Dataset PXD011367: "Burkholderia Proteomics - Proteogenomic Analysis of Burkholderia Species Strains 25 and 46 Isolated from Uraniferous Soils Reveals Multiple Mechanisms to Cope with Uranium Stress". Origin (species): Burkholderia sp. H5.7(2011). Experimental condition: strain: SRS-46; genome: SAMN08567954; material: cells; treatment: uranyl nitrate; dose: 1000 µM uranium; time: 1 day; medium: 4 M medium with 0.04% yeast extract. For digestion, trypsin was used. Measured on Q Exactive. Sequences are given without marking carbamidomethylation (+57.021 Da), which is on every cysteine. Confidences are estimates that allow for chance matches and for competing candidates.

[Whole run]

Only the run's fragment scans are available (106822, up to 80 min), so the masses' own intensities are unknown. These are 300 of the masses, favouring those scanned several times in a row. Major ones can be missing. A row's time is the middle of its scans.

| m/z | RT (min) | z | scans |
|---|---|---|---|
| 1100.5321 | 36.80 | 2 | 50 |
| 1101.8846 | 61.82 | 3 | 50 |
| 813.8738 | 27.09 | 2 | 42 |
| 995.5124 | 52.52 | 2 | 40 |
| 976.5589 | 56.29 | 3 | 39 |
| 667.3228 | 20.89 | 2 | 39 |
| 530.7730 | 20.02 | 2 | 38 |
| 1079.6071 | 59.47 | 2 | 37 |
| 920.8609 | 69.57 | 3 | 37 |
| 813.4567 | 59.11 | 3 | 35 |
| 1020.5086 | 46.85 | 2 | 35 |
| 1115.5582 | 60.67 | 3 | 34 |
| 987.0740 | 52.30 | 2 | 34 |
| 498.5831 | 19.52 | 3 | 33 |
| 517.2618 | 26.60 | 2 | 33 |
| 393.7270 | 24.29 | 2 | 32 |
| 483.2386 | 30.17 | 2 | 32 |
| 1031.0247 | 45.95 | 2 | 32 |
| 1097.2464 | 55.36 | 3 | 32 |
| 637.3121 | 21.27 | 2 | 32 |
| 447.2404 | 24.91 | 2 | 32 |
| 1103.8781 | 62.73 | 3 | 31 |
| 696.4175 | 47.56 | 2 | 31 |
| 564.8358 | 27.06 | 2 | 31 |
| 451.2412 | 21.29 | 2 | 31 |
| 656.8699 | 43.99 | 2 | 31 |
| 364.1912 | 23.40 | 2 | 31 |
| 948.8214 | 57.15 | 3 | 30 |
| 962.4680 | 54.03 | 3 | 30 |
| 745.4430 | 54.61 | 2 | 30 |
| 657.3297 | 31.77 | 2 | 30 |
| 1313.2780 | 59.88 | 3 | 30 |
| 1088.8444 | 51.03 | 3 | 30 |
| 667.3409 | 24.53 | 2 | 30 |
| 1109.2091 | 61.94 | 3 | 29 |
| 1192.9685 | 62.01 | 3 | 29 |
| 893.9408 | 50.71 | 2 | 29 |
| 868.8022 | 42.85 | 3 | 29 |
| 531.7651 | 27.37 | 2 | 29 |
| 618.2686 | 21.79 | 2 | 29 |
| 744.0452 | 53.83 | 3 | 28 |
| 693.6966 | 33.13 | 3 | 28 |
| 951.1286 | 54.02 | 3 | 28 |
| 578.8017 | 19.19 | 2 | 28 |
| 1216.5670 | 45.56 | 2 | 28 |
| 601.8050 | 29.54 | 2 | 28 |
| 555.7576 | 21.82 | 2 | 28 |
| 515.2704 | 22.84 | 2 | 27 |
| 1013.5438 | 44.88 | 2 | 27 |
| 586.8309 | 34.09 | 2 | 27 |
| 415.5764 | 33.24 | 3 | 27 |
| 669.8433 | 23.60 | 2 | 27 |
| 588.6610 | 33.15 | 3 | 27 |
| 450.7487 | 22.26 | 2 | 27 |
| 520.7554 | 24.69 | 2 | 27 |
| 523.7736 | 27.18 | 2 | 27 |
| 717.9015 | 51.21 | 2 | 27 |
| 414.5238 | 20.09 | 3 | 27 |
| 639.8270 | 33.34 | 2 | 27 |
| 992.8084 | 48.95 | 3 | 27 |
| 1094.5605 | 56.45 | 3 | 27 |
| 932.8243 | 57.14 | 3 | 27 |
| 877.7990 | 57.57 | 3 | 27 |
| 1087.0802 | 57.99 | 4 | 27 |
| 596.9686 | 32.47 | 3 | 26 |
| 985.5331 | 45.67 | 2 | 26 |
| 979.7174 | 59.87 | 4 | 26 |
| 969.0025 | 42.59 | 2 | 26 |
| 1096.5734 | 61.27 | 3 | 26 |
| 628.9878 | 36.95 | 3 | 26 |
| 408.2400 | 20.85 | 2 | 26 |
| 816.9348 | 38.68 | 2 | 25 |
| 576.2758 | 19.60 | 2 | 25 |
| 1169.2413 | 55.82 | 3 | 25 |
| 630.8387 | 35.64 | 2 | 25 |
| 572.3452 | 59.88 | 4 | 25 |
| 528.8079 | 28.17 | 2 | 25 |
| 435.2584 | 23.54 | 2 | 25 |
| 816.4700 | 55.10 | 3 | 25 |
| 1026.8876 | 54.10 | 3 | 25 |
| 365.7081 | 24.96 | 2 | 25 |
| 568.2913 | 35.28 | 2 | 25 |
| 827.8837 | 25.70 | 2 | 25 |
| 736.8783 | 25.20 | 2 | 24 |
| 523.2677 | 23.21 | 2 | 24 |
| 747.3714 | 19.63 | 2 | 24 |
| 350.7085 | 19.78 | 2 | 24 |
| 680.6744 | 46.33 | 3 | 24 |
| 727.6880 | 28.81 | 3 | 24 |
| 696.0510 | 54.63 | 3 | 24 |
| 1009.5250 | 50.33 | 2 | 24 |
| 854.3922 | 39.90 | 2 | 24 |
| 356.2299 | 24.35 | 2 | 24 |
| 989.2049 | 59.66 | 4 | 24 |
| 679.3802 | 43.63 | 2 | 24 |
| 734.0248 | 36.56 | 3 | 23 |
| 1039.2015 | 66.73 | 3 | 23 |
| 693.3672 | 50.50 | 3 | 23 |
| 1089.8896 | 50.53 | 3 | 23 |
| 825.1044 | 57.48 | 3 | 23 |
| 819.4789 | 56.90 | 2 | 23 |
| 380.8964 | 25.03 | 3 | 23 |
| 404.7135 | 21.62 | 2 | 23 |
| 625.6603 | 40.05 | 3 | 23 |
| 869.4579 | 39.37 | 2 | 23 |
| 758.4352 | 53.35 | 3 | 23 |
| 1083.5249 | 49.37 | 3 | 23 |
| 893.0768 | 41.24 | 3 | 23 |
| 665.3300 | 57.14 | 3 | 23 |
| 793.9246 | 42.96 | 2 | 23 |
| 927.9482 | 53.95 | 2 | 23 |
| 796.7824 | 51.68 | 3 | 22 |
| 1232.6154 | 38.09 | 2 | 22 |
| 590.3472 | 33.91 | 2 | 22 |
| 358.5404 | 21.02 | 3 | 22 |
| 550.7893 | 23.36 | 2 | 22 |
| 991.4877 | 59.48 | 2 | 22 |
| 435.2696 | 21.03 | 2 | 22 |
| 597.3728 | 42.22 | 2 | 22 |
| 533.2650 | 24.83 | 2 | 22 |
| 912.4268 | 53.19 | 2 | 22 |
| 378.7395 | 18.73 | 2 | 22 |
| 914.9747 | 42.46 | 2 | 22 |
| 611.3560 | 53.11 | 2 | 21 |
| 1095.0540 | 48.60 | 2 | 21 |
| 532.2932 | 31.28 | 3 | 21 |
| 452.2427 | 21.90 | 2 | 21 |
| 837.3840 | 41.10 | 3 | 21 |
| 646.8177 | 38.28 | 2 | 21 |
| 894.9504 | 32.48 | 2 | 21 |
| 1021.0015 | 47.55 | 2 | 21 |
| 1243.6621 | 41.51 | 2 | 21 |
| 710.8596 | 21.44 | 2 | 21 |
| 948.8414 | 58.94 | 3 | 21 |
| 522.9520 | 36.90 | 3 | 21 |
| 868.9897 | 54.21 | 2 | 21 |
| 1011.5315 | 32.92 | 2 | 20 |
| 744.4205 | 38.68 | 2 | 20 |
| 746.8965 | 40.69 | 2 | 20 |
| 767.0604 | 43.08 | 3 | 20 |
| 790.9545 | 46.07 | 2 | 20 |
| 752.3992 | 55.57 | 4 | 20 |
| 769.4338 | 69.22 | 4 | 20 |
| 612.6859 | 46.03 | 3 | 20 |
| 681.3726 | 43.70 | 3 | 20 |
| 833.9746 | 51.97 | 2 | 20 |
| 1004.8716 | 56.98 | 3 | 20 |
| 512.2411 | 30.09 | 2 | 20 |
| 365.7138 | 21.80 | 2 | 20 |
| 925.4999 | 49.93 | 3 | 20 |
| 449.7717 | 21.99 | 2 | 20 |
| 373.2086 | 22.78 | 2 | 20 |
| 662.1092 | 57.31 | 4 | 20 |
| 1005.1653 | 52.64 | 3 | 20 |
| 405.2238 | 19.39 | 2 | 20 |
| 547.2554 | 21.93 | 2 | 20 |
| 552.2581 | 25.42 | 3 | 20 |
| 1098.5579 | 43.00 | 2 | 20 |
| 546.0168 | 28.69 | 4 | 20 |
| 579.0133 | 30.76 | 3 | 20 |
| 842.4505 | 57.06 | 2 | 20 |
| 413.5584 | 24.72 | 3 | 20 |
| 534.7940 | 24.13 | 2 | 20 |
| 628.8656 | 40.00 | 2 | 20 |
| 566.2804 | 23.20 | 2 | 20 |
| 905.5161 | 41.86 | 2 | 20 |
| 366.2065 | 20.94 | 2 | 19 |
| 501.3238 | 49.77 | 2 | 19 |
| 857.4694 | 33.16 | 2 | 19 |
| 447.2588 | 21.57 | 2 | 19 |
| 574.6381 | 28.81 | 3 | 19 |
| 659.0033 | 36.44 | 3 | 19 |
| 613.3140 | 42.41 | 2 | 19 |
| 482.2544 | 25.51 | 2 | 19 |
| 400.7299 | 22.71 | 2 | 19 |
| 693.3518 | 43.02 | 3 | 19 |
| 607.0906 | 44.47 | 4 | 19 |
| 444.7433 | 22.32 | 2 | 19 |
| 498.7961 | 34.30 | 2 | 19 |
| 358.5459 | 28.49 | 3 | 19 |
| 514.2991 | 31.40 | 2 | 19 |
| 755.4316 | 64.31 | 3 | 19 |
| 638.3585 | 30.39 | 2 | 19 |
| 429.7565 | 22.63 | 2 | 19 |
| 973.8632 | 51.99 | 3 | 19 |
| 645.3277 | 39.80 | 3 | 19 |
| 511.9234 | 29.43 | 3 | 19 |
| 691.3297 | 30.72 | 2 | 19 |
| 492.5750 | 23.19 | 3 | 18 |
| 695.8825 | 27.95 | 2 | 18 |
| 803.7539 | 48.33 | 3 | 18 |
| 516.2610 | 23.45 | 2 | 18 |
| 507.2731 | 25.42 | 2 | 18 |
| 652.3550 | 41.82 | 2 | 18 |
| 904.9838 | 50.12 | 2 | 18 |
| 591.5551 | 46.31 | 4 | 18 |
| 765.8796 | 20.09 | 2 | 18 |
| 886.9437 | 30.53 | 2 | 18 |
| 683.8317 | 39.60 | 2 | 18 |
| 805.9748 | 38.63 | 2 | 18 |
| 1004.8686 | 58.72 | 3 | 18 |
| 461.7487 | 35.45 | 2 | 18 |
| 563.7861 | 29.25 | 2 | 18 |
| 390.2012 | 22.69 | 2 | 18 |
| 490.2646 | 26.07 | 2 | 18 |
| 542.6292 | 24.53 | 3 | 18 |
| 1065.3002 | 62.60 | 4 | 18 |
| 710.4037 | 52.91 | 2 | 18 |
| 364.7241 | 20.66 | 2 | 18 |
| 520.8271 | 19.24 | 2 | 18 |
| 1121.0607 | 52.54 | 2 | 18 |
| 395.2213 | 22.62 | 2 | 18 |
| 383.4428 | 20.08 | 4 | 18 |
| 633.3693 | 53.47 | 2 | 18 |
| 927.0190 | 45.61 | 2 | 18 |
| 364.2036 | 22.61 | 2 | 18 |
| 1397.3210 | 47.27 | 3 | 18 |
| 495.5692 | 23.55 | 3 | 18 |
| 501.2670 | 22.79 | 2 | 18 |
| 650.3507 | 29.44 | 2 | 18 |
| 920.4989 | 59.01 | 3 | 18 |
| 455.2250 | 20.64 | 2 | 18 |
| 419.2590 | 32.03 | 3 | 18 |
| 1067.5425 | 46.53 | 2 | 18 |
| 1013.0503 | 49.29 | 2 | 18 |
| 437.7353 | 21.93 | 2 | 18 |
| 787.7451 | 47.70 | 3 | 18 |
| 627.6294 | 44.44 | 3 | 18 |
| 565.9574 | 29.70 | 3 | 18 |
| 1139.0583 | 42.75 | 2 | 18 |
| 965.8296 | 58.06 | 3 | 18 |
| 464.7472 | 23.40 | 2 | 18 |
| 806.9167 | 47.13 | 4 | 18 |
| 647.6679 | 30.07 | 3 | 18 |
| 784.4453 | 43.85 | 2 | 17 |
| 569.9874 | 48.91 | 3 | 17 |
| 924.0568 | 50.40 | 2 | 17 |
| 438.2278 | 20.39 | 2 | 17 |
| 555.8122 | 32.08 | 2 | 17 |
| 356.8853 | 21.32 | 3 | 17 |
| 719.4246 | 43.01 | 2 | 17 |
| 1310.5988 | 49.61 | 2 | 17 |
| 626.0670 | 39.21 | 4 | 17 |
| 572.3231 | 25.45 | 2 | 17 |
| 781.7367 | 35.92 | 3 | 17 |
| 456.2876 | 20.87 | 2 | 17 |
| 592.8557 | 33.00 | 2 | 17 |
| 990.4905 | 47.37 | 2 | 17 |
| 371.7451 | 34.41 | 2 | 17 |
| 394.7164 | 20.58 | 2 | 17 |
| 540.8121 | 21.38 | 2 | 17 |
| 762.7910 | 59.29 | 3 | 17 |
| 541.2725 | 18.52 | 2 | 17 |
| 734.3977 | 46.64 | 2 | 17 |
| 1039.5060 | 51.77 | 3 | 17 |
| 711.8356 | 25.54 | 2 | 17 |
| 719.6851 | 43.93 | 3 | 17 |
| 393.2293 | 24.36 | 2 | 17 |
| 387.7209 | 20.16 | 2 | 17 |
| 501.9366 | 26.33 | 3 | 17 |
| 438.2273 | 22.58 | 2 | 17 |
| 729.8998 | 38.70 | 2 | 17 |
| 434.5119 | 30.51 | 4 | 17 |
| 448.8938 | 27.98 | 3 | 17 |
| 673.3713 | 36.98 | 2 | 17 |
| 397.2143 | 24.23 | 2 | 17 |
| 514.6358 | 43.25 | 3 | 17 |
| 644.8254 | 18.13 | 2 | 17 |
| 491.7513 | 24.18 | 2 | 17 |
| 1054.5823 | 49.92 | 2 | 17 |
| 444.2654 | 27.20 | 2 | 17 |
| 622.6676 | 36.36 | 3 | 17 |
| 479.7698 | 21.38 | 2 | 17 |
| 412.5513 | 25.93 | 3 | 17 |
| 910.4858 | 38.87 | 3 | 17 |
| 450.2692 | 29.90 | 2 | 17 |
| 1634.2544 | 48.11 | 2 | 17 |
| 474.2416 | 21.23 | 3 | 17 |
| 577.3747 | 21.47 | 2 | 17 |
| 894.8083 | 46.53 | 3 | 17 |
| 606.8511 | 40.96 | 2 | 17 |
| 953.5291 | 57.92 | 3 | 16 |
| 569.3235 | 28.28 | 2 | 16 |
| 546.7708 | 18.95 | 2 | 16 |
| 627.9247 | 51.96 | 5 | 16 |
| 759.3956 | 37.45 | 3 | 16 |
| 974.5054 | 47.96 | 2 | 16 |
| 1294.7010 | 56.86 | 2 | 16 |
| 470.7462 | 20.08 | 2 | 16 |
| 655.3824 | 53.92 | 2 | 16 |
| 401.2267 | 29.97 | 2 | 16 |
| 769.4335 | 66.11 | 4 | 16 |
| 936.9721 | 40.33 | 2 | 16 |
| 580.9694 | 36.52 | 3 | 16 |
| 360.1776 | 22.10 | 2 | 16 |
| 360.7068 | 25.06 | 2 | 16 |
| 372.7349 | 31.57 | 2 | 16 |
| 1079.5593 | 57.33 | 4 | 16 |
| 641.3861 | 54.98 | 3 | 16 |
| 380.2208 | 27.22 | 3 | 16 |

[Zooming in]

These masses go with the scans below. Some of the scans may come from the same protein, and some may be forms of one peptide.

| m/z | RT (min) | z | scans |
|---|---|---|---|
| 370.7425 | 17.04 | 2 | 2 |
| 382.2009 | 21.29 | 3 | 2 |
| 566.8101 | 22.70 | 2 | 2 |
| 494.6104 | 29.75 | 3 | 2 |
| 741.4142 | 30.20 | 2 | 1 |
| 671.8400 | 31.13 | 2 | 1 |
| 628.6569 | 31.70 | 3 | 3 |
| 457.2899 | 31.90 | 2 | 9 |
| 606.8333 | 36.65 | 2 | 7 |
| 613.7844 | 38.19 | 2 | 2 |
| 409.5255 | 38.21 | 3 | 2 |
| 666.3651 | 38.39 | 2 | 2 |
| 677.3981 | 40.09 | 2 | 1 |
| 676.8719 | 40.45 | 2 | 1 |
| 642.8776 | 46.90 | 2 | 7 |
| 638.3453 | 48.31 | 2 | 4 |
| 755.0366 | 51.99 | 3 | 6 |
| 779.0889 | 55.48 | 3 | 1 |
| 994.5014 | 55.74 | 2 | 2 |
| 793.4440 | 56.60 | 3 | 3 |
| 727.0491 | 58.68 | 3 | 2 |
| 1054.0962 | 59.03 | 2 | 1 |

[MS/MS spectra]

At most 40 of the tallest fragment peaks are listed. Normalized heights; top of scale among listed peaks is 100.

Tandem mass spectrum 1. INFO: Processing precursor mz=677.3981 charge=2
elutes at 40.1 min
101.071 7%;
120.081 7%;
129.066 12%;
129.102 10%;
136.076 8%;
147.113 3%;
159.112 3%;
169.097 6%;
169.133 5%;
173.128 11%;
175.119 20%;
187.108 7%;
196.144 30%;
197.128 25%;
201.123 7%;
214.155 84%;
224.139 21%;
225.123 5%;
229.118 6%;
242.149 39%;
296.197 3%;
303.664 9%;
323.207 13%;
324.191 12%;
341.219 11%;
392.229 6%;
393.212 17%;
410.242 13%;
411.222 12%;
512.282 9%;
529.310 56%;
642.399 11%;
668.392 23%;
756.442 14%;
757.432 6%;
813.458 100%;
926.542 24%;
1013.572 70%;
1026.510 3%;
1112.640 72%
Sequences that fit:
1. QIVSIGNIPSAVR: 0.99
Source protein: Acetolactate synthase (BGV66_16570, A0ABD6Q278, Burkholderia ubonensis)
Peak identities: 175.119 [y1 +R]; 529.310 [y5]; 642.399 [y6 +I]; 756.442 [y7 +N]; 813.458 [y8 +G]; 926.542 [y9 +I]; 1013.572 [y10 +S]; 1112.640 [y11 +V]; 242.149 [b2 +QI]; 341.219 [b3 +V]; 512.282 [y5-NH3]; 224.139 [b2-H2O]; 225.123 [b2-NH3]; 323.207 [b3-H2O]; 324.191 [b3-NH3]; 410.242 [b4-H2O]; 411.222 [b4-NH3]; 101.071 [a1]; 214.155 [a2]; 668.392 [prec-H2O^2]; 159.112 [VS-CO internal]; 169.097 [VS-H2O internal]; 173.128 [SI-CO internal]; 187.108 [VS internal]; 201.123 [SI internal]

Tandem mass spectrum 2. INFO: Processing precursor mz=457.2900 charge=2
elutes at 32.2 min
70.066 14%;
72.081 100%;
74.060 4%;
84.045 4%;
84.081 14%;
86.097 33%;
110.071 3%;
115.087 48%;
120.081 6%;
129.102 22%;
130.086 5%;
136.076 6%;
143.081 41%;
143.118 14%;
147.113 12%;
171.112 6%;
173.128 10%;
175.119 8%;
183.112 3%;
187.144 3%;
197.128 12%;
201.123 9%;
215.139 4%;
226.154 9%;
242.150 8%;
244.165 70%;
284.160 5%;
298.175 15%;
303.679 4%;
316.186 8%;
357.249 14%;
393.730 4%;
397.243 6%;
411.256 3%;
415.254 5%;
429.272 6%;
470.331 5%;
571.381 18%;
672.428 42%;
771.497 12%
Sequences that fit:
1. AAVTTILPK: 0.99
Source protein: Sec translocon accessory complex subunit YajC (VL15_31935, A0A0J5WET7, Burkholderia cepacia)
Peak identities: 147.113 [y1 +K]; 244.165 [y2 +P]; 357.249 [y3 +L]; 470.331 [y4 +I]; 571.381 [y5 +T]; 672.428 [y6 +T]; 771.497 [y7 +V]; 143.081 [b2 +AA]; 242.150 [b3 +V]; 129.102 [y1-H2O]; 130.086 [y1-NH3]; 226.154 [y2-H2O]; 115.087 [a2]; 143.118 [AV-CO internal]; 171.112 [AV internal]; 173.128 [VT-CO internal]; 183.112 [VT-H2O internal]; 187.144 [TI-CO internal]; 197.128 [TI-H2O internal]; 201.123 [VT internal]; 215.139 [TI internal]; 298.175 [TTI-H2O internal]; 316.186 [TTI internal]; 415.254 [VTTI internal]; 429.272 [TTIL internal]; 70.066 [P immonium]; 72.081 [V immonium]; 74.060 [T immonium]; 84.081 [K-NH3 immonium]; 86.097 [L/I immonium]

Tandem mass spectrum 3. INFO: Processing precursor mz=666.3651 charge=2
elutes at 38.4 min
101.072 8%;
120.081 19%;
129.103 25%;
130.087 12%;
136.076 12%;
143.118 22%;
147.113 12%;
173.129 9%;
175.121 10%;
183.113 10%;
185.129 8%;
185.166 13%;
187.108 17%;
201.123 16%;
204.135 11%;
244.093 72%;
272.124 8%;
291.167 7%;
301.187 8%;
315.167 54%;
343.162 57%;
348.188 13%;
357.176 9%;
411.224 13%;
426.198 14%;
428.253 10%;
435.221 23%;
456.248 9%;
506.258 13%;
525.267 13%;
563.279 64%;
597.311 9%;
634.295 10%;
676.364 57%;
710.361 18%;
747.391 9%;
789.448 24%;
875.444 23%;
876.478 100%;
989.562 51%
Sequences that fit:
1. AGDVISIIGASGSGK: 0.99
Source protein: Amino acid transporter (VL15_26075, A0A0J5WDS1, Burkholderia cepacia)
Peak identities: 147.113 [y1 +K]; 204.135 [y2 +G]; 291.167 [y3 +S]; 348.188 [y4 +G]; 435.221 [y5 +S]; 506.258 [y6 +A]; 563.279 [y7 +G]; 676.364 [y8 +I]; 789.448 [y9 +I]; 876.478 [y10 +S]; 989.562 [y11 +I]; 244.093 [b3 +AGD]; 343.162 [b4 +V]; 456.248 [b5 +I]; 129.103 [y1-H2O]; 130.087 [y1-NH3]; 187.108 [y2-NH3]; 525.267 [b6-H2O]; 101.072 [a2]; 315.167 [a4]; 428.253 [a5]; 173.129 [IS-CO internal]; 183.113 [IS-H2O internal]; 201.123 [IS internal]; 272.124 [GDV internal]

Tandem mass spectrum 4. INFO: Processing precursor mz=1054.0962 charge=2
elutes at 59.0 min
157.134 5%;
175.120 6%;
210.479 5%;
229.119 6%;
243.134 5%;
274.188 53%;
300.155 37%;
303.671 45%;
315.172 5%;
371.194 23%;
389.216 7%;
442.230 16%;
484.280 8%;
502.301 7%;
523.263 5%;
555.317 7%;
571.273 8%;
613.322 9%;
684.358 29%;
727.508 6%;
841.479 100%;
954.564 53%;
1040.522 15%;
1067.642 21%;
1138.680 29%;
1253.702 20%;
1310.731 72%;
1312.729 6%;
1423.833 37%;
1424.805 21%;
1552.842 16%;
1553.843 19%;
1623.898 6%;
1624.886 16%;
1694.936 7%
Sequences that fit:
1. LDALAAELGDALLPLELDVR: 0.90
Source protein: NAD(P)-dependent oxidoreductase (C5615_32005, A0A2S8I9P9, Burkholderia cepacia)
Peak identities: 175.120 [y1 +R]; 274.188 [y2 +V]; 389.216 [y3 +D]; 502.301 [y4 +L]; 841.479 [y7 +PLE]; 954.564 [y8 +L]; 1067.642 [y9 +L]; 1138.680 [y10 +A]; 1253.702 [y11 +D]; 1310.731 [y12 +G]; 1423.833 [y13 +L]; 1552.842 [y14 +E]; 1623.898 [y15 +A]; 1694.936 [y16 +A]; 229.119 [b2 +LD]; 300.155 [b3 +A]; 484.280 [b5 +LA]; 555.317 [b6 +A]; 684.358 [b7 +E]; 1040.522 [b11]; 613.322 [y5-H2O]; 243.134 [EL internal]; 371.194 [DALA internal]; 1553.843 [y14 M+1]

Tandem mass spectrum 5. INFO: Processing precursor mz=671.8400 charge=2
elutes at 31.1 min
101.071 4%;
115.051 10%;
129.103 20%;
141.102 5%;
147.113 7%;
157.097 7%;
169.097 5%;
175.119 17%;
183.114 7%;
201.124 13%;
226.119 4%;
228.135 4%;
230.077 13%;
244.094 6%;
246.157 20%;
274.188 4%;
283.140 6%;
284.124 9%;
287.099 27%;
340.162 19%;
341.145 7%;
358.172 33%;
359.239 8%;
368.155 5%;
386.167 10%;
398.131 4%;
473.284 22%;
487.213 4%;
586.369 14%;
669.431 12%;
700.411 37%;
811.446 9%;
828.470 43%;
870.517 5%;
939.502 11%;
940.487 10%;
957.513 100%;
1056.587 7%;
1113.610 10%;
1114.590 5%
Sequences that fit:
1. GGDGVEQNLNIAR: 0.99
Source protein: Sel1 repeat family protein (DPR02_29105, A0AAQ0F9A1, Burkholderia cepacia)
Peak identities: 175.119 [y1 +R]; 246.157 [y2 +A]; 359.239 [y3 +I]; 473.284 [y4 +N]; 586.369 [y5 +L]; 700.411 [y6 +N]; 828.470 [y7 +Q]; 957.513 [y8 +E]; 1056.587 [y9 +V]; 1113.610 [y10 +G]; 115.051 [b2 +GG]; 230.077 [b3 +D]; 287.099 [b4 +G]; 386.167 [b5 +V]; 811.446 [y7-NH3]; 939.502 [y8-H2O]; 940.487 [y8-NH3]; 368.155 [b5-H2O]; 358.172 [a5]; 129.103 [GV-CO internal]; 157.097 [GV internal]; 228.135 [NL internal]; 101.071 [Q immonium]

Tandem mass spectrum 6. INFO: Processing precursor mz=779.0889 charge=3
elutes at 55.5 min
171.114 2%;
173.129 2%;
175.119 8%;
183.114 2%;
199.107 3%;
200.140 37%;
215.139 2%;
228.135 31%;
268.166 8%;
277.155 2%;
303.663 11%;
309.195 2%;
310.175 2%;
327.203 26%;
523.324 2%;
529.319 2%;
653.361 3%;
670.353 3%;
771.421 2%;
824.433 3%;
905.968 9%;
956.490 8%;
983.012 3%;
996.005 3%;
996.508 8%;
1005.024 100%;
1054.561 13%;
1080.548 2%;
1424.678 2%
Sequences that fit:
1. NLVPTYTLEEFVASLETPRR: 0.90
Source protein: 6-phosphogluconate dehydrogenase, decarboxylating (CO711_31865, A0ABM6P3Z4, Burkholderia cepacia)
Peak identities: 175.119 [y1 +R]; 529.319 [y4 +TPR]; 824.433 [y14^2]; 905.968 [y15^2 +Y]; 956.490 [y16^2 +T]; 1005.024 [y17^2 +P]; 1054.561 [y18^2 +V]; 228.135 [b2 +NL]; 327.203 [b3 +V]; 996.005 [y17-H2O^2]; 996.508 [y17-NH3^2]; 309.195 [b3-H2O]; 310.175 [b3-NH3]; 670.353 [b6-H2O]; 200.140 [a2]; 171.114 [VA internal]; 199.107 [PT internal]; 215.139 [TL internal]

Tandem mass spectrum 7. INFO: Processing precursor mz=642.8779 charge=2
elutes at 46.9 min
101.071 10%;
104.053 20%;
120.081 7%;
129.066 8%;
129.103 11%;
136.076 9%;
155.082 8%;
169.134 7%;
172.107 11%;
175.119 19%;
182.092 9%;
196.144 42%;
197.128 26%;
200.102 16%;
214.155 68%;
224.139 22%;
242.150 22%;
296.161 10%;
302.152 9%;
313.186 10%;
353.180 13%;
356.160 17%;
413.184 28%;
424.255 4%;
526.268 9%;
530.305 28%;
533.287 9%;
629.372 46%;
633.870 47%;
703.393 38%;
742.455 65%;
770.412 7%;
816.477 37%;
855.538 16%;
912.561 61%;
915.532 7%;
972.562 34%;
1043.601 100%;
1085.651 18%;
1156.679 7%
Sequences that fit:
1. QAIGVIGLAVMGR: 0.99
Source protein: 6-phosphogluconate dehydrogenase, decarboxylating (CO711_31865, A0ABM6P3Z4, Burkholderia cepacia)
Peak identities: 175.119 [y1 +R]; 533.287 [y5]; 703.393 [y7 +GL]; 816.477 [y8 +I]; 915.532 [y9 +V]; 972.562 [y10 +G]; 1085.651 [y11 +I]; 1156.679 [y12 +A]; 200.102 [b2 +QA]; 313.186 [b3 +I]; 182.092 [b2-H2O]; 296.161 [b3-NH3]; 353.180 [b4-NH3]; 101.071 [a1]; 172.107 [a2]; 633.870 [prec-H2O^2]; 302.152 [AVM internal]; 104.053 [M immonium]
Likely also present: QIMGLLVNQLR, 2+, precursor 642.88. Ions: 242.150 [b2]; 530.305 [y4]; 629.372 [y5]; 742.455 [y6]; 855.538 [y7]; 912.561 [y8]; 1043.601 [y9]

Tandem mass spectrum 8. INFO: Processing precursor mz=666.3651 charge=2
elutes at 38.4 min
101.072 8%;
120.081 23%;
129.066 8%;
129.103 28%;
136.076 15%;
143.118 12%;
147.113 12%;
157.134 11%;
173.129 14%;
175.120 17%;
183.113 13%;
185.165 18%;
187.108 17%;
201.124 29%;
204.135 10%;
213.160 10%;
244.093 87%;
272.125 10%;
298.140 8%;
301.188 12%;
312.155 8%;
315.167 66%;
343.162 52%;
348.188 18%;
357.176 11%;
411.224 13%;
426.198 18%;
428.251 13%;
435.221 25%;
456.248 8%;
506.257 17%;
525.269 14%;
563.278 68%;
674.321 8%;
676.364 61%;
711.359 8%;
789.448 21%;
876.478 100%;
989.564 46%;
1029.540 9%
Same precursor as scan 3 and at about the same time. Shared peaks include that scan's y4, y5, y6, y7, y8, y9, y10 and y11.
Sequences that fit:
1. AGDVISIIGASGSGK: 0.99
Source protein: Amino acid transporter (VL15_26075, A0A0J5WDS1, Burkholderia cepacia)
Peak identities: 147.113 [y1 +K]; 204.135 [y2 +G]; 348.188 [y4 +GS]; 435.221 [y5 +S]; 506.257 [y6 +A]; 563.278 [y7 +G]; 676.364 [y8 +I]; 789.448 [y9 +I]; 876.478 [y10 +S]; 989.564 [y11 +I]; 129.066 [b2 +AG]; 244.093 [b3 +D]; 343.162 [b4 +V]; 456.248 [b5 +I]; 129.103 [y1-H2O]; 187.108 [y2-NH3]; 525.269 [b6-H2O]; 101.072 [a2]; 315.167 [a4]; 428.251 [a5]; 173.129 [IS-CO internal]; 183.113 [IS-H2O internal]; 185.165 [VI-CO internal]; 201.124 [IS internal]; 213.160 [VI internal]; 272.125 [GDV internal]

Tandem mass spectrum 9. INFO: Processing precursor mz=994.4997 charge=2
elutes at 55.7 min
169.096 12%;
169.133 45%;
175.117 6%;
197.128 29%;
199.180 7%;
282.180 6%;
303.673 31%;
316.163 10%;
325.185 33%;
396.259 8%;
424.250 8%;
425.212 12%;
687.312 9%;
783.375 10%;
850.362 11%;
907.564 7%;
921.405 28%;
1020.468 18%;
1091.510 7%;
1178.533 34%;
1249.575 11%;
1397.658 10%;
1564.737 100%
Sequences that fit:
1. AGVPVPAFASAVAYFDSYR: 0.99
Source protein: 6-phosphogluconate dehydrogenase, decarboxylating (CO711_31865, A0ABM6P3Z4, Burkholderia cepacia)
Peak identities: 175.117 [y1 +R]; 425.212 [y3 +SY]; 687.312 [y5 +FD]; 850.362 [y6 +Y]; 921.405 [y7 +A]; 1020.468 [y8 +V]; 1091.510 [y9 +A]; 1178.533 [y10 +S]; 1249.575 [y11 +A]; 1564.737 [y14 +PAF]; 325.185 [b4]; 424.250 [b5 +V]; 396.259 [a5]; 169.096 [PA internal]; 169.133 [VP-CO internal]; 197.128 [VP internal]; 316.163 [PAF internal]

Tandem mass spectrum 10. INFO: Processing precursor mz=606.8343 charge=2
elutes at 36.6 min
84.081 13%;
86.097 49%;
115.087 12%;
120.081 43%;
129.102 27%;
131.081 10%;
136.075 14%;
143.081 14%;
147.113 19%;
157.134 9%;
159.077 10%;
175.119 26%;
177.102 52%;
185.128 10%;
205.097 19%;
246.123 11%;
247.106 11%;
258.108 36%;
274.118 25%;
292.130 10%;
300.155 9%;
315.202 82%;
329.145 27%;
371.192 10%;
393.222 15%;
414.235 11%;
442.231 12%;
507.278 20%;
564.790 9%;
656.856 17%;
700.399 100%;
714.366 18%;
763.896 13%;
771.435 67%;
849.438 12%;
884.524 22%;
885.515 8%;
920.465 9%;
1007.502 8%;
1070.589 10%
Sequences that fit:
1. AADALAPESVLR: 0.99
Source protein: Type VI secretion protein ImpA (WT26_00505, A0A1B4PKX6, Burkholderia cepacia)
Peak identities: 175.119 [y1 +R]; 700.399 [y6]; 771.435 [y7 +A]; 884.524 [y8 +L]; 1070.589 [y10 +DA]; 143.081 [b2 +AA]; 258.108 [b3 +D]; 329.145 [b4 +A]; 442.231 [b5 +L]; 115.087 [a2]; 414.235 [a5]; 157.134 [AL-CO internal]; 185.128 [AL internal]; 300.155 [DAL internal]; 371.192 [ADAL internal]; 86.097 [L/I immonium]

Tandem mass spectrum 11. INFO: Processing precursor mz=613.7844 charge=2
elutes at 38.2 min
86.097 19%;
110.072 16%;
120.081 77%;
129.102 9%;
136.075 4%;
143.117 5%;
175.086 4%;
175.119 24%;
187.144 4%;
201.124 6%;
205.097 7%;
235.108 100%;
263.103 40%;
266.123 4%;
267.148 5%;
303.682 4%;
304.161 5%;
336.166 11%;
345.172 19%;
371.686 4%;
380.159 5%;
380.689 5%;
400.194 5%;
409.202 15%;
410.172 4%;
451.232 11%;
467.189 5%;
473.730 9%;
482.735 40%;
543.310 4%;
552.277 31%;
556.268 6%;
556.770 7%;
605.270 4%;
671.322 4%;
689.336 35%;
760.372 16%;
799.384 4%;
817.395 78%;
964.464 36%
Sequences that fit:
1. DFFGAHTFER: 0.99
Source protein: 6-phosphogluconate dehydrogenase, decarboxylating (CO711_31865, A0ABM6P3Z4, Burkholderia cepacia)
Peak identities: 175.119 [y1 +R]; 304.161 [y2 +E]; 451.232 [y3 +F]; 552.277 [y4 +T]; 689.336 [y5 +H]; 345.172 [y5^2]; 760.372 [y6 +A]; 380.689 [y6^2]; 817.395 [y7 +G]; 409.202 [y7^2]; 964.464 [y8 +F]; 482.735 [y8^2]; 556.268 [y9^2 +F]; 263.103 [b2 +DF]; 410.172 [b3 +F]; 467.189 [b4 +G]; 671.322 [y5-H2O]; 336.166 [y5-H2O^2]; 371.686 [y6-H2O^2]; 799.384 [y7-H2O]; 400.194 [y7-H2O^2]; 473.730 [y8-H2O^2]; 235.108 [a2]; 605.270 [prec-NH3^2]; 205.097 [FG internal]; 266.123 [GAH internal]; 110.072 [H immonium]; 120.081 [F immonium]; 556.770 [y9^2 M+1]

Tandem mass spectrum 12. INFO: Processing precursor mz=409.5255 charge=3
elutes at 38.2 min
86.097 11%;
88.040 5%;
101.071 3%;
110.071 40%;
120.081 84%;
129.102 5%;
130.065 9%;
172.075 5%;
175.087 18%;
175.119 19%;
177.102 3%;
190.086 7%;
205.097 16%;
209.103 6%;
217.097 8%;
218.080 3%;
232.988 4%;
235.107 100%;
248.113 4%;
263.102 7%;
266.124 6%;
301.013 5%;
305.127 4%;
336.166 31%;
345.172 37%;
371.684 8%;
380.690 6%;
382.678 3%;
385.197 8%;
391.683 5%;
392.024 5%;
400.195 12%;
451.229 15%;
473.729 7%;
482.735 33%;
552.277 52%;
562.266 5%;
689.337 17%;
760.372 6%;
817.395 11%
Same neutral mass as scan 11, at another charge and at about the same time. The peaks in common include scan 11's y3, y4, y5, y5^2, y6, y6^2, y7 and y8^2.
Sequences that fit:
1. DFFGAHTFER: 0.99
Source protein: 6-phosphogluconate dehydrogenase, decarboxylating (CO711_31865, A0ABM6P3Z4, Burkholderia cepacia)
Peak identities: 175.119 [y1 +R]; 451.229 [y3 +FE]; 552.277 [y4 +T]; 689.337 [y5 +H]; 345.172 [y5^2]; 760.372 [y6 +A]; 380.690 [y6^2]; 817.395 [y7 +G]; 482.735 [y8^2 +F]; 263.102 [b2 +DF]; 336.166 [y5-H2O^2]; 371.684 [y6-H2O^2]; 400.195 [y7-H2O^2]; 473.729 [y8-H2O^2]; 88.040 [a1]; 235.107 [a2]; 177.102 [FG-CO internal]; 205.097 [FG internal]; 209.103 [AH internal]; 266.124 [GAH internal]; 110.071 [H immonium]; 120.081 [F immonium]

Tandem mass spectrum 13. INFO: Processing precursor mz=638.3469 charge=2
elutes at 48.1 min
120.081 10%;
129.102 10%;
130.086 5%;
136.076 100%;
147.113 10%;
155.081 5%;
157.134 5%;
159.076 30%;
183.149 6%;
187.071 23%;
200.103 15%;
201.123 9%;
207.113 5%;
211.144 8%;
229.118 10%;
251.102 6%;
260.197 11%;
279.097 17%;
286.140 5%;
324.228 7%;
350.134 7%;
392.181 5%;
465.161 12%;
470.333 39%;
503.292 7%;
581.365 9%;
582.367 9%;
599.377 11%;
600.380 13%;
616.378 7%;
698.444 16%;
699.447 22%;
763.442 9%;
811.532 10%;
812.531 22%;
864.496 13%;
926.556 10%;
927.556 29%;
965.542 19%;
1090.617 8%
Sequences that fit:
1. DAYDLVEPILK: 0.99
Source protein: 6-phosphogluconate dehydrogenase, decarboxylating (CO711_31865, A0ABM6P3Z4, Burkholderia cepacia)
Peak identities: 147.113 [y1 +K]; 260.197 [y2 +L]; 470.333 [y4 +PI]; 599.377 [y5 +E]; 698.444 [y6 +V]; 811.532 [y7 +L]; 926.556 [y8 +D]; 187.071 [b2 +DA]; 350.134 [b3 +Y]; 465.161 [b4 +D]; 129.102 [y1-H2O]; 130.086 [y1-NH3]; 581.365 [y5-H2O]; 159.076 [a2]; 183.149 [PI-CO internal]; 201.123 [DL-CO internal]; 211.144 [PI internal]; 229.118 [DL internal]; 251.102 [YD-CO internal]; 279.097 [YD internal]; 324.228 [PIL internal]; 392.181 [YDL internal]; 136.076 [Y immonium]

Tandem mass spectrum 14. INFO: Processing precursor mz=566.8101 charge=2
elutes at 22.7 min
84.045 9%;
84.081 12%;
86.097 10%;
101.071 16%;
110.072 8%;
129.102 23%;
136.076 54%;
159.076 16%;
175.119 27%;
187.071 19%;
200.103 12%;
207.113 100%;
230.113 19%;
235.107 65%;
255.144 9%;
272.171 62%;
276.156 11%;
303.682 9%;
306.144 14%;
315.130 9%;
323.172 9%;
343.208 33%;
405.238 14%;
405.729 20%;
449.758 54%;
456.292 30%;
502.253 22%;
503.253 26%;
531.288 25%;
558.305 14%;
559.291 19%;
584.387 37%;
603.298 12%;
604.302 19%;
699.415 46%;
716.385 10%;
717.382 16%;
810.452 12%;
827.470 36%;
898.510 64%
Sequences that fit:
1. AYAQDKLAPR: 0.99
Source protein: glutaryl-CoA dehydrogenase (ETF) (C5615_31940, A0A2S8I9W8, Burkholderia cepacia)
Peak identities: 175.119 [y1 +R]; 272.171 [y2 +P]; 343.208 [y3 +A]; 456.292 [y4 +L]; 584.387 [y5 +K]; 699.415 [y6 +D]; 827.470 [y7 +Q]; 898.510 [y8 +A]; 449.758 [y8^2]; 531.288 [y9^2 +Y]; 235.107 [b2 +AY]; 306.144 [b3 +A]; 255.144 [y2-NH3]; 810.452 [y7-NH3]; 405.238 [y7-H2O^2]; 405.729 [y7-NH3^2]; 207.113 [a2]; 200.103 [AQ internal]; 315.130 [AQD internal]; 84.045 [Q-NH3 immonium]; 84.081 [K-NH3 immonium]; 86.097 [L/I immonium]; 101.071 [Q immonium]; 136.076 [Y immonium]

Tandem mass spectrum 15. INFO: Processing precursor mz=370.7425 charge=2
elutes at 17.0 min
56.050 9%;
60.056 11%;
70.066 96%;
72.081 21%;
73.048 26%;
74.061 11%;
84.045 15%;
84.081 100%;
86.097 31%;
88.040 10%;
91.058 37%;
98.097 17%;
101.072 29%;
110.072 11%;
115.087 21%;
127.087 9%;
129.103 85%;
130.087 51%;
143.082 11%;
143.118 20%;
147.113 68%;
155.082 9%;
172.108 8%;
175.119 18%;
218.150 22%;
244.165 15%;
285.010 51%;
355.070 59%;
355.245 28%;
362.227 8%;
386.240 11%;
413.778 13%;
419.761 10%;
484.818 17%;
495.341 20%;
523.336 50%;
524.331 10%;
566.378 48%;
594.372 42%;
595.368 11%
Sequences that fit: no confident match

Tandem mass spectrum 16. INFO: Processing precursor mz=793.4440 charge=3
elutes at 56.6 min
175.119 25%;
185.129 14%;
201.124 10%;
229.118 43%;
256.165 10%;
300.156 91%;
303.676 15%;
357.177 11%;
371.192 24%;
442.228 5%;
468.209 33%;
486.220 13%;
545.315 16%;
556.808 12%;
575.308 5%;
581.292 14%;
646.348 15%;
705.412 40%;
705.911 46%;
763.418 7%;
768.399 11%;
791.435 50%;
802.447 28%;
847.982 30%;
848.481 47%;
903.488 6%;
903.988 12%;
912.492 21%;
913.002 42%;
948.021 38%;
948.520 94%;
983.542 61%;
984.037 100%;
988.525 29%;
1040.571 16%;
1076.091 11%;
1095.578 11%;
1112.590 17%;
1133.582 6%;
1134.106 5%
Relative to scan 4, the neutral mass is about 271.13 Da heavier. Recurring here: that scan's b2, b3 and y1. Shifted by that mass: that scan's y2 to 545.315 (y4 here), y7 to 1112.590 (y9 here).
Sequences that fit:
1. LDALAAELGDALLPLELDVRDR: 0.90
Source protein: NAD(P)-dependent oxidoreductase (C5615_32005, A0A2S8I9P9, Burkholderia cepacia)
Peak identities: 175.119 [y1 +R]; 545.315 [y4 +VRD]; 1112.590 [y9]; 556.808 [y9^2]; 705.412 [y12^2 +ALL]; 791.435 [y14^2 +GD]; 847.982 [y15^2 +L]; 912.492 [y16^2 +E]; 948.021 [y17^2 +A]; 983.542 [y18^2 +A]; 229.118 [b2 +LD]; 300.156 [b3 +A]; 1095.578 [y9-NH3]; 903.488 [y16-H2O^2]; 903.988 [y16-NH3^2]; 201.124 [a2]; 185.129 [AL internal]; 256.165 [ALA internal]; 357.177 [LGDA internal]; 371.192 [DALA internal]; 705.911 [y12^2 M+1]; 848.481 [y15^2 M+1]; 984.037 [y18^2 M+1]

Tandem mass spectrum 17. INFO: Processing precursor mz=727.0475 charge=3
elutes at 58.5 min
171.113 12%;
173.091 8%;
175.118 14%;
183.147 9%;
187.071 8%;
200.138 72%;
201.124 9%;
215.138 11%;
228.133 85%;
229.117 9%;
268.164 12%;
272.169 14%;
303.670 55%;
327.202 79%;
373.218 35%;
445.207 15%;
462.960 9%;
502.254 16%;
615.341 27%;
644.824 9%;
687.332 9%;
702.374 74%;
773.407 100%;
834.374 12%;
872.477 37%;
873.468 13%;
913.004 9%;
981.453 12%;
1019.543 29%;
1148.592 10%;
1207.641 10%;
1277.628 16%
Relative to scan 6, the neutral mass is about 156.12 Da lighter. The peaks in common include scan 6's b2, b3 and y1.
Sequences that fit:
1. NLVPTYTLEEFVASLETPR: 0.99
Source protein: 6-phosphogluconate dehydrogenase, decarboxylating (CO711_31865, A0ABM6P3Z4, Burkholderia cepacia)
Peak identities: 175.118 [y1 +R]; 272.169 [y2 +P]; 373.218 [y3 +T]; 502.254 [y4 +E]; 615.341 [y5 +L]; 702.374 [y6 +S]; 773.407 [y7 +A]; 872.477 [y8 +V]; 1019.543 [y9 +F]; 1148.592 [y10 +E]; 1277.628 [y11 +E]; 228.133 [b2 +NL]; 327.202 [b3 +V]; 200.138 [a2]; 171.113 [VA internal]; 201.124 [SL internal]; 215.138 [TL internal]

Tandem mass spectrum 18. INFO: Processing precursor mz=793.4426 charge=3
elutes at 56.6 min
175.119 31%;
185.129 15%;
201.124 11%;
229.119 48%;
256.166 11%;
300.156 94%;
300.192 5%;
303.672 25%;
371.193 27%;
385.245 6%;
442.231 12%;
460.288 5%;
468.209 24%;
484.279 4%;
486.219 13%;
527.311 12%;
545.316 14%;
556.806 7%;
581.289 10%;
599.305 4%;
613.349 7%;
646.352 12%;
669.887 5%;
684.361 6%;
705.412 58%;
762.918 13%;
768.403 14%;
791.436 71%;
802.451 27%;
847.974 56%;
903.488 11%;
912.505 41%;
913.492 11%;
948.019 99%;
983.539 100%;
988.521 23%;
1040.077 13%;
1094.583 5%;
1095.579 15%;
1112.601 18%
The same precursor as scan 16 and at about the same time. Recurring here: that scan's y9, y9^2, y12^2, y14^2, y15^2, y16^2, y17^2 and y18^2.
Sequences that fit:
1. LDALAAELGDALLPLELDVRDR: 0.99
Source protein: NAD(P)-dependent oxidoreductase (C5615_32005, A0A2S8I9P9, Burkholderia cepacia)
Peak identities: 175.119 [y1 +R]; 545.316 [y4 +VRD]; 1112.601 [y9]; 556.806 [y9^2]; 613.349 [y10^2 +L]; 669.887 [y11^2 +L]; 705.412 [y12^2 +A]; 762.918 [y13^2 +D]; 791.436 [y14^2 +G]; 847.974 [y15^2 +L]; 912.505 [y16^2 +E]; 948.019 [y17^2 +A]; 983.539 [y18^2 +A]; 1040.077 [y19^2 +L]; 229.119 [b2 +LD]; 300.156 [b3 +A]; 484.279 [b5 +LA]; 684.361 [b7 +AE]; 527.311 [y4-H2O]; 1094.583 [y9-H2O]; 1095.579 [y9-NH3]; 903.488 [y16-H2O^2]; 201.124 [a2]; 185.129 [AL internal]; 256.166 [ALA internal]; 371.193 [DALA internal]

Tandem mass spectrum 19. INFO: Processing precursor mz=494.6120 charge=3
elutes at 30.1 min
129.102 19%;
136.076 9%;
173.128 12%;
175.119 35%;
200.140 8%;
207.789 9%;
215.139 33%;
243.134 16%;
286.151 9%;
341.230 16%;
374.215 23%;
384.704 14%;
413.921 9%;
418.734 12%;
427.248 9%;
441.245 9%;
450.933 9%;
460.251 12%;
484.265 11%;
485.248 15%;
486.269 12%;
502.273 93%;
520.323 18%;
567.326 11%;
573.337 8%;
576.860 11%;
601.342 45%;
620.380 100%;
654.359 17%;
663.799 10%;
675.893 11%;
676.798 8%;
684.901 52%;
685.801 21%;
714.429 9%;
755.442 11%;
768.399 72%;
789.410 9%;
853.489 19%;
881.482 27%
Sequences that fit:
1. SERLPANLVQAQR: 0.99
Source protein: 6-phosphogluconate dehydrogenase, decarboxylating (CO711_31865, A0ABM6P3Z4, Burkholderia cepacia)
Peak identities: 175.119 [y1 +R]; 374.215 [y3 +AQ]; 502.273 [y4 +Q]; 601.342 [y5 +V]; 714.429 [y6 +L]; 486.269 [b4]; 654.359 [b6 +PA]; 768.399 [b7 +N]; 384.704 [b7^2]; 881.482 [b8 +L]; 441.245 [b8^2]; 286.151 [y2-NH3]; 484.265 [y4-H2O]; 485.248 [y4-NH3]; 853.489 [a8]

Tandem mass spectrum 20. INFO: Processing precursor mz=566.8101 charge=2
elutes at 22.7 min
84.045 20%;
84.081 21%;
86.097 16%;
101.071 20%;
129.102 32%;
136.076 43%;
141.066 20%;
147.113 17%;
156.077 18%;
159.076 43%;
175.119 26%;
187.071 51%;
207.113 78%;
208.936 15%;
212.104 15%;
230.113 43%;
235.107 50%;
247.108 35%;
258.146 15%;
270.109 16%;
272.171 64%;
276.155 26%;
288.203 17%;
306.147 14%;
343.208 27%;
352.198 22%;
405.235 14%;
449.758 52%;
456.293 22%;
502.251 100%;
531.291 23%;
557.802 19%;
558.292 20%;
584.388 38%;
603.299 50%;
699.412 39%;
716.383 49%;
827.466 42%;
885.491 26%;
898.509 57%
The same precursor as scan 14 and at about the same time. The peaks in common include that scan's y3, y4, y5, y6, y7, y8, y8^2 and y9^2.
Sequences that fit:
1. AYAQDKLAPR: 0.99
Source protein: glutaryl-CoA dehydrogenase (ETF) (C5615_31940, A0A2S8I9W8, Burkholderia cepacia)
Peak identities: 175.119 [y1 +R]; 272.171 [y2 +P]; 343.208 [y3 +A]; 456.293 [y4 +L]; 584.388 [y5 +K]; 699.412 [y6 +D]; 827.466 [y7 +Q]; 898.509 [y8 +A]; 449.758 [y8^2]; 531.291 [y9^2 +Y]; 235.107 [b2 +AY]; 306.147 [b3 +A]; 405.235 [y7-H2O^2]; 207.113 [a2]; 557.802 [prec-H2O^2]; 558.292 [prec-NH3^2]; 84.045 [Q-NH3 immonium]; 84.081 [K-NH3 immonium]; 86.097 [L/I immonium]; 101.071 [Q immonium]; 136.076 [Y immonium]

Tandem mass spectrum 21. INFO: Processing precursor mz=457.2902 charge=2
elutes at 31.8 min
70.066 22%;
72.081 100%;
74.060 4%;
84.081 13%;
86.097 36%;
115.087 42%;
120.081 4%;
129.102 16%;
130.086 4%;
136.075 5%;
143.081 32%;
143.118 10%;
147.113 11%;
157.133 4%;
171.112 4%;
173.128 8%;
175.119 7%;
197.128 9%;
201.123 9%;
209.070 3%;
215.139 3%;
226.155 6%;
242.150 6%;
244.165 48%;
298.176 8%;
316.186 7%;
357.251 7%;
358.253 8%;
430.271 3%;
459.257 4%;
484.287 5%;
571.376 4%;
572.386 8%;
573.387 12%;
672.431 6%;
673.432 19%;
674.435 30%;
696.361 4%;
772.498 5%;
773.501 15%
The same precursor as scan 2 and at about the same time. Recurring here: scan 2's b2, b3, y1, y2, y3, y5 and y6.
Sequences that fit:
1. AAVTTILPK: 0.99
Source protein: Sec translocon accessory complex subunit YajC (VL15_31935, A0A0J5WET7, Burkholderia cepacia)
Peak identities: 147.113 [y1 +K]; 244.165 [y2 +P]; 357.251 [y3 +L]; 571.376 [y5 +TI]; 672.431 [y6 +T]; 143.081 [b2 +AA]; 242.150 [b3 +V]; 129.102 [y1-H2O]; 130.086 [y1-NH3]; 226.155 [y2-H2O]; 115.087 [a2]; 143.118 [AV-CO internal]; 171.112 [AV internal]; 173.128 [VT-CO internal]; 197.128 [TI-H2O internal]; 201.123 [VT internal]; 215.139 [TI internal]; 298.176 [TTI-H2O internal]; 316.186 [TTI internal]; 70.066 [P immonium]; 72.081 [V immonium]; 74.060 [T immonium]; 84.081 [K-NH3 immonium]; 86.097 [L/I immonium]

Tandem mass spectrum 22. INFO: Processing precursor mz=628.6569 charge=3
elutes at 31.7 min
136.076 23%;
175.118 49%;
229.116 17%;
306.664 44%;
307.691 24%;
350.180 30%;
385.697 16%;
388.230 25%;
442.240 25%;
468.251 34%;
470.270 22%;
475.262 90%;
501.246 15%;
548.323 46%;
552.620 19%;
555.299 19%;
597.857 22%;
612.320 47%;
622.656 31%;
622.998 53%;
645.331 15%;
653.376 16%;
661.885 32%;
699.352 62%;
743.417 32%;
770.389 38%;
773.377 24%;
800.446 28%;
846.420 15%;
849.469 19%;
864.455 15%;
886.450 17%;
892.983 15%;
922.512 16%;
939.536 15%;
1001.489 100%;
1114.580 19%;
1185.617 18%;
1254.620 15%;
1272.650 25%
Sequences that fit: no confident match

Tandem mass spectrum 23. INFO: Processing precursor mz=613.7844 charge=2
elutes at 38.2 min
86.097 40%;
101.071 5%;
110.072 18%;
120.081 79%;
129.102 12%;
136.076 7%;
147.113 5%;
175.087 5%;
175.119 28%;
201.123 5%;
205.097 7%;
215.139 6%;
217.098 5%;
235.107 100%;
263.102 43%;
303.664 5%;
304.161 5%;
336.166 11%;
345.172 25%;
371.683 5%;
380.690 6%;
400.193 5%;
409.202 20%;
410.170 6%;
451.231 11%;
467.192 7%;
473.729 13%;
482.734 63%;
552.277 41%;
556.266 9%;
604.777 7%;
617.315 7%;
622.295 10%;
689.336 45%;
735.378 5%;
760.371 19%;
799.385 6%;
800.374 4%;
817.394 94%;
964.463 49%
The same precursor as scan 11 and at about the same time. Shared peaks include that scan's y5^2, y6, y6^2, y7, y7^2, y8, y8^2 and y9^2.
Sequences that fit:
1. DFFGAHTFER: 0.99
Source protein: 6-phosphogluconate dehydrogenase, decarboxylating (CO711_31865, A0ABM6P3Z4, Burkholderia cepacia)
Peak identities: 175.119 [y1 +R]; 304.161 [y2 +E]; 451.231 [y3 +F]; 552.277 [y4 +T]; 689.336 [y5 +H]; 345.172 [y5^2]; 760.371 [y6 +A]; 380.690 [y6^2]; 817.394 [y7 +G]; 409.202 [y7^2]; 964.463 [y8 +F]; 482.734 [y8^2]; 556.266 [y9^2 +F]; 263.102 [b2 +DF]; 410.170 [b3 +F]; 467.192 [b4 +G]; 336.166 [y5-H2O^2]; 371.683 [y6-H2O^2]; 799.385 [y7-H2O]; 800.374 [y7-NH3]; 400.193 [y7-H2O^2]; 473.729 [y8-H2O^2]; 235.107 [a2]; 604.777 [prec-H2O^2]; 205.097 [FG internal]; 110.072 [H immonium]; 120.081 [F immonium]

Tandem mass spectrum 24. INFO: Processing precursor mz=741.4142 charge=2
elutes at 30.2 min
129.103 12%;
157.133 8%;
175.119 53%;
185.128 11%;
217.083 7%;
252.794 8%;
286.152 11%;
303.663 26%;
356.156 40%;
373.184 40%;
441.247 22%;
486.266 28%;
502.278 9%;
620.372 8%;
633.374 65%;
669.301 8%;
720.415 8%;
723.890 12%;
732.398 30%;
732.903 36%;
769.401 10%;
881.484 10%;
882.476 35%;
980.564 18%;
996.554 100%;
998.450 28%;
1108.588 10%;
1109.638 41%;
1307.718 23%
Same neutral mass as scan 19, at another charge and at about the same time. The peaks in common include scan 19's b4, b8, b8^2, y1 and y4.
Sequences that fit:
1. SERLPANLVQAQR: 0.99
Source protein: 6-phosphogluconate dehydrogenase, decarboxylating (CO711_31865, A0ABM6P3Z4, Burkholderia cepacia)
Peak identities: 175.119 [y1 +R]; 502.278 [y4 +QAQ]; 996.554 [y9]; 1109.638 [y10 +L]; 633.374 [y11^2 +R]; 217.083 [b2 +SE]; 373.184 [b3 +R]; 486.266 [b4 +L]; 881.484 [b8]; 441.247 [b8^2]; 980.564 [b9 +V]; 1307.718 [b12 +QAQ]; 286.152 [y2-NH3]; 882.476 [y8-NH3]; 356.156 [b3-NH3]; 732.398 [prec-H2O^2]; 732.903 [prec-NH3^2]

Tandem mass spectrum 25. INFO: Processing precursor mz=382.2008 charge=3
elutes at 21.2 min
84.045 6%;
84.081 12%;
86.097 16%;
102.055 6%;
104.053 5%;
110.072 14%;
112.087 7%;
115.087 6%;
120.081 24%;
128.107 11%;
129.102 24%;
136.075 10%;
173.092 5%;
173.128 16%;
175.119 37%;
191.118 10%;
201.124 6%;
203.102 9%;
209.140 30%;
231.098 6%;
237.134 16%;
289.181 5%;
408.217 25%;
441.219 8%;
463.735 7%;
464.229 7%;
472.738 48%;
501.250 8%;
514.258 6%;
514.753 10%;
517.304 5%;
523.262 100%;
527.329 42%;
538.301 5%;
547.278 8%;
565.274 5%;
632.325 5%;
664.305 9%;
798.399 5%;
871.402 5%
Sequences that fit:
1. VTEAFRHER: 0.99
Source protein: glutaryl-CoA dehydrogenase (ETF) (C5615_31940, A0A2S8I9W8, Burkholderia cepacia)
Peak identities: 175.119 [y1 +R]; 441.219 [y3 +HE]; 408.217 [y6^2 +AFR]; 472.738 [y7^2 +E]; 523.262 [y8^2 +T]; 201.124 [b2 +VT]; 798.399 [y6-NH3]; 463.735 [y7-H2O^2]; 464.229 [y7-NH3^2]; 514.258 [y8-H2O^2]; 514.753 [y8-NH3^2]; 173.128 [a2]; 203.102 [TE-CO internal]; 231.098 [TE internal]; 84.045 [E-H2O immonium]; 102.055 [E immonium]; 110.072 [H immonium]; 112.087 [R-NH3 immonium]; 120.081 [F immonium]

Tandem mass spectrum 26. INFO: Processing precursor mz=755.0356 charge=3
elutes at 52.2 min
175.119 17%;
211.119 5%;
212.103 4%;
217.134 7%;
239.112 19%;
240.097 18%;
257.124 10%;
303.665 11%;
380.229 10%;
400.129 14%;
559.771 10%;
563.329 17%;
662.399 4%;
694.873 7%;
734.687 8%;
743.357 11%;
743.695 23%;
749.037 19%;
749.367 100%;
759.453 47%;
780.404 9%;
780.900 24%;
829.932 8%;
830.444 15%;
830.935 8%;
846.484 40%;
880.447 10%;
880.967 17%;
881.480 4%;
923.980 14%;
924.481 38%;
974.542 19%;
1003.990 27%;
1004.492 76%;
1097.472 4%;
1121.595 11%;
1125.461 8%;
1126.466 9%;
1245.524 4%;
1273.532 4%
Sequences that fit: no confident match

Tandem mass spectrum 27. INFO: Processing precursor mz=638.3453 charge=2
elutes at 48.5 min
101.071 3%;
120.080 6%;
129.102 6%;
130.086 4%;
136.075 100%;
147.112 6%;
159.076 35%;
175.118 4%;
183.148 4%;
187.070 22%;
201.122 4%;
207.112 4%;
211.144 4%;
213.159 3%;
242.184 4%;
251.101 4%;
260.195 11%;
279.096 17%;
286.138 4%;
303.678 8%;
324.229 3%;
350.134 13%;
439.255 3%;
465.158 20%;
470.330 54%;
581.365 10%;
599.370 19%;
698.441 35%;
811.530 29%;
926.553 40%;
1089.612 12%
Same precursor as scan 13 and at about the same time. Shared peaks include that scan's b4, y1, y2, y4, y5, y6, y7 and y8.
Sequences that fit:
1. DAYDLVEPILK: 0.99
Source protein: 6-phosphogluconate dehydrogenase, decarboxylating (CO711_31865, A0ABM6P3Z4, Burkholderia cepacia)
Peak identities: 147.112 [y1 +K]; 260.195 [y2 +L]; 470.330 [y4 +PI]; 599.370 [y5 +E]; 698.441 [y6 +V]; 811.530 [y7 +L]; 926.553 [y8 +D]; 1089.612 [y9 +Y]; 187.070 [b2 +DA]; 350.134 [b3 +Y]; 465.158 [b4 +D]; 129.102 [y1-H2O]; 130.086 [y1-NH3]; 242.184 [y2-H2O]; 581.365 [y5-H2O]; 159.076 [a2]; 183.148 [PI-CO internal]; 211.144 [PI internal]; 213.159 [LV internal]; 251.101 [YD-CO internal]; 279.096 [YD internal]; 324.229 [PIL internal]; 439.255 [LVEP internal]; 136.075 [Y immonium]

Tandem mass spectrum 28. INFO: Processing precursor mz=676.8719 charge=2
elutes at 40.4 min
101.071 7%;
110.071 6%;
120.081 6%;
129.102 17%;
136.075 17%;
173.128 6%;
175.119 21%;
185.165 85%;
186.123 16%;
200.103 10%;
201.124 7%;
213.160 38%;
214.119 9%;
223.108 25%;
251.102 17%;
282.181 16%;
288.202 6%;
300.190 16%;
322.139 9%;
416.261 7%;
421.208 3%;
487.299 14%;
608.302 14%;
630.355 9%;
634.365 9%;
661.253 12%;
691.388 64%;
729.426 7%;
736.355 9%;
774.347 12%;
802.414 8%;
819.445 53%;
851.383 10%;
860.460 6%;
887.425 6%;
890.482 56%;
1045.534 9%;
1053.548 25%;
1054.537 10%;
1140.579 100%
Sequences that fit:
1. VISYAQGFAQLR: 0.99
Source protein: 6-phosphogluconate dehydrogenase, decarboxylating (CO711_31865, A0ABM6P3Z4, Burkholderia cepacia)
Peak identities: 175.119 [y1 +R]; 288.202 [y2 +L]; 416.261 [y3 +Q]; 487.299 [y4 +A]; 634.365 [y5 +F]; 691.388 [y6 +G]; 819.445 [y7 +Q]; 890.482 [y8 +A]; 1053.548 [y9 +Y]; 1140.579 [y10 +S]; 213.160 [b2 +VI]; 300.190 [b3 +S]; 802.414 [y7-NH3]; 282.181 [b3-H2O]; 185.165 [a2]; 173.128 [IS-CO internal]; 200.103 [AQ internal]; 201.124 [IS internal]; 223.108 [SY-CO internal]; 251.102 [SY internal]; 322.139 [SYA internal]; 101.071 [Q immonium]; 120.081 [F immonium]; 136.075 [Y immonium]

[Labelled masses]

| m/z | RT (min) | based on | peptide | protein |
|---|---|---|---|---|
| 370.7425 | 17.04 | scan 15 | unknown | - |
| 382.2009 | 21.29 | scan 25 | VTEAFRHER | glutaryl-CoA dehydrogenase (ETF) (A0A2S8I9W8) |
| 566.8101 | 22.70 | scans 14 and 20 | AYAQDKLAPR | glutaryl-CoA dehydrogenase (ETF) (A0A2S8I9W8) |
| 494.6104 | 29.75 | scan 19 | SERLPANLVQAQR | 6-phosphogluconate dehydrogenase, decarboxylating (A0ABM6P3Z4) |
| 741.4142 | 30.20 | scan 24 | SERLPANLVQAQR | 6-phosphogluconate dehydrogenase, decarboxylating (A0ABM6P3Z4) |
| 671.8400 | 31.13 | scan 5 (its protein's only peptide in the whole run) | GGDGVEQNLNIAR | Sel1 repeat family protein (A0AAQ0F9A1) (rests on one peptide) |
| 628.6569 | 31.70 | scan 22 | unknown | - |
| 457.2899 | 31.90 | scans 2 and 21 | AAVTTILPK | Sec translocon accessory complex subunit YajC (A0A0J5WET7) |
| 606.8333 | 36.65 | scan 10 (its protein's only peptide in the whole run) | AADALAPESVLR | Type VI secretion protein ImpA (A0A1B4PKX6) (rests on one peptide) |
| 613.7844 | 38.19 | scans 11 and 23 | DFFGAHTFER | 6-phosphogluconate dehydrogenase, decarboxylating (A0ABM6P3Z4) |
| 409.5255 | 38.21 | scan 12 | DFFGAHTFER | 6-phosphogluconate dehydrogenase, decarboxylating (A0ABM6P3Z4) |
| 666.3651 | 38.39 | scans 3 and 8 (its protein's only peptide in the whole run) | AGDVISIIGASGSGK | Amino acid transporter (A0A0J5WDS1) (rests on one peptide) |
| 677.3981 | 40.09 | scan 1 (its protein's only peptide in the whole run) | QIVSIGNIPSAVR | Acetolactate synthase (A0ABD6Q278) (rests on one peptide) |
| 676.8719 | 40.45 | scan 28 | VISYAQGFAQLR | 6-phosphogluconate dehydrogenase, decarboxylating (A0ABM6P3Z4) |
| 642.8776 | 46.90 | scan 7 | QAIGVIGLAVMGR | 6-phosphogluconate dehydrogenase, decarboxylating (A0ABM6P3Z4) |
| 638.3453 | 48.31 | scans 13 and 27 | DAYDLVEPILK | 6-phosphogluconate dehydrogenase, decarboxylating (A0ABM6P3Z4) |
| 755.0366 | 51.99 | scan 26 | unknown | - |
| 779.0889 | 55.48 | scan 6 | NLVPTYTLEEFVASLETPRR | 6-phosphogluconate dehydrogenase, decarboxylating (A0ABM6P3Z4) |
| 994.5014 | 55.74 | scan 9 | AGVPVPAFASAVAYFDSYR | 6-phosphogluconate dehydrogenase, decarboxylating (A0ABM6P3Z4) |
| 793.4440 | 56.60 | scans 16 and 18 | LDALAAELGDALLPLELDVRDR | NAD(P)-dependent oxidoreductase (A0A2S8I9P9) |
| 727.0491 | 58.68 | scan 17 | NLVPTYTLEEFVASLETPR | 6-phosphogluconate dehydrogenase, decarboxylating (A0ABM6P3Z4) |
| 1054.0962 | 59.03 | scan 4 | LDALAAELGDALLPLELDVR | NAD(P)-dependent oxidoreductase (A0A2S8I9P9) |

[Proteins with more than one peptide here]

- Scans 4, 16 and 18: 2 peptides of NAD(P)-dependent oxidoreductase (C5615_32005, A0A2S8I9P9, Burkholderia cepacia). These scans cover residues 37-58 of its 248 residues.
- Scans 6, 7, 9, 11, 12, 13, 17, 19, 23, 24, 27 and 28: 8 peptides of 6-phosphogluconate dehydrogenase, decarboxylating (CO711_31865, A0ABM6P3Z4, Burkholderia cepacia). These scans cover residues 4-16, 50-69, 147-157, 333-344 and 417-458 of its 470 residues.
- Scans 14, 20 and 25: 2 peptides of glutaryl-CoA dehydrogenase (ETF) (C5615_31940, A0A2S8I9W8, Burkholderia cepacia). These scans cover residues 31-49 of its 395 residues.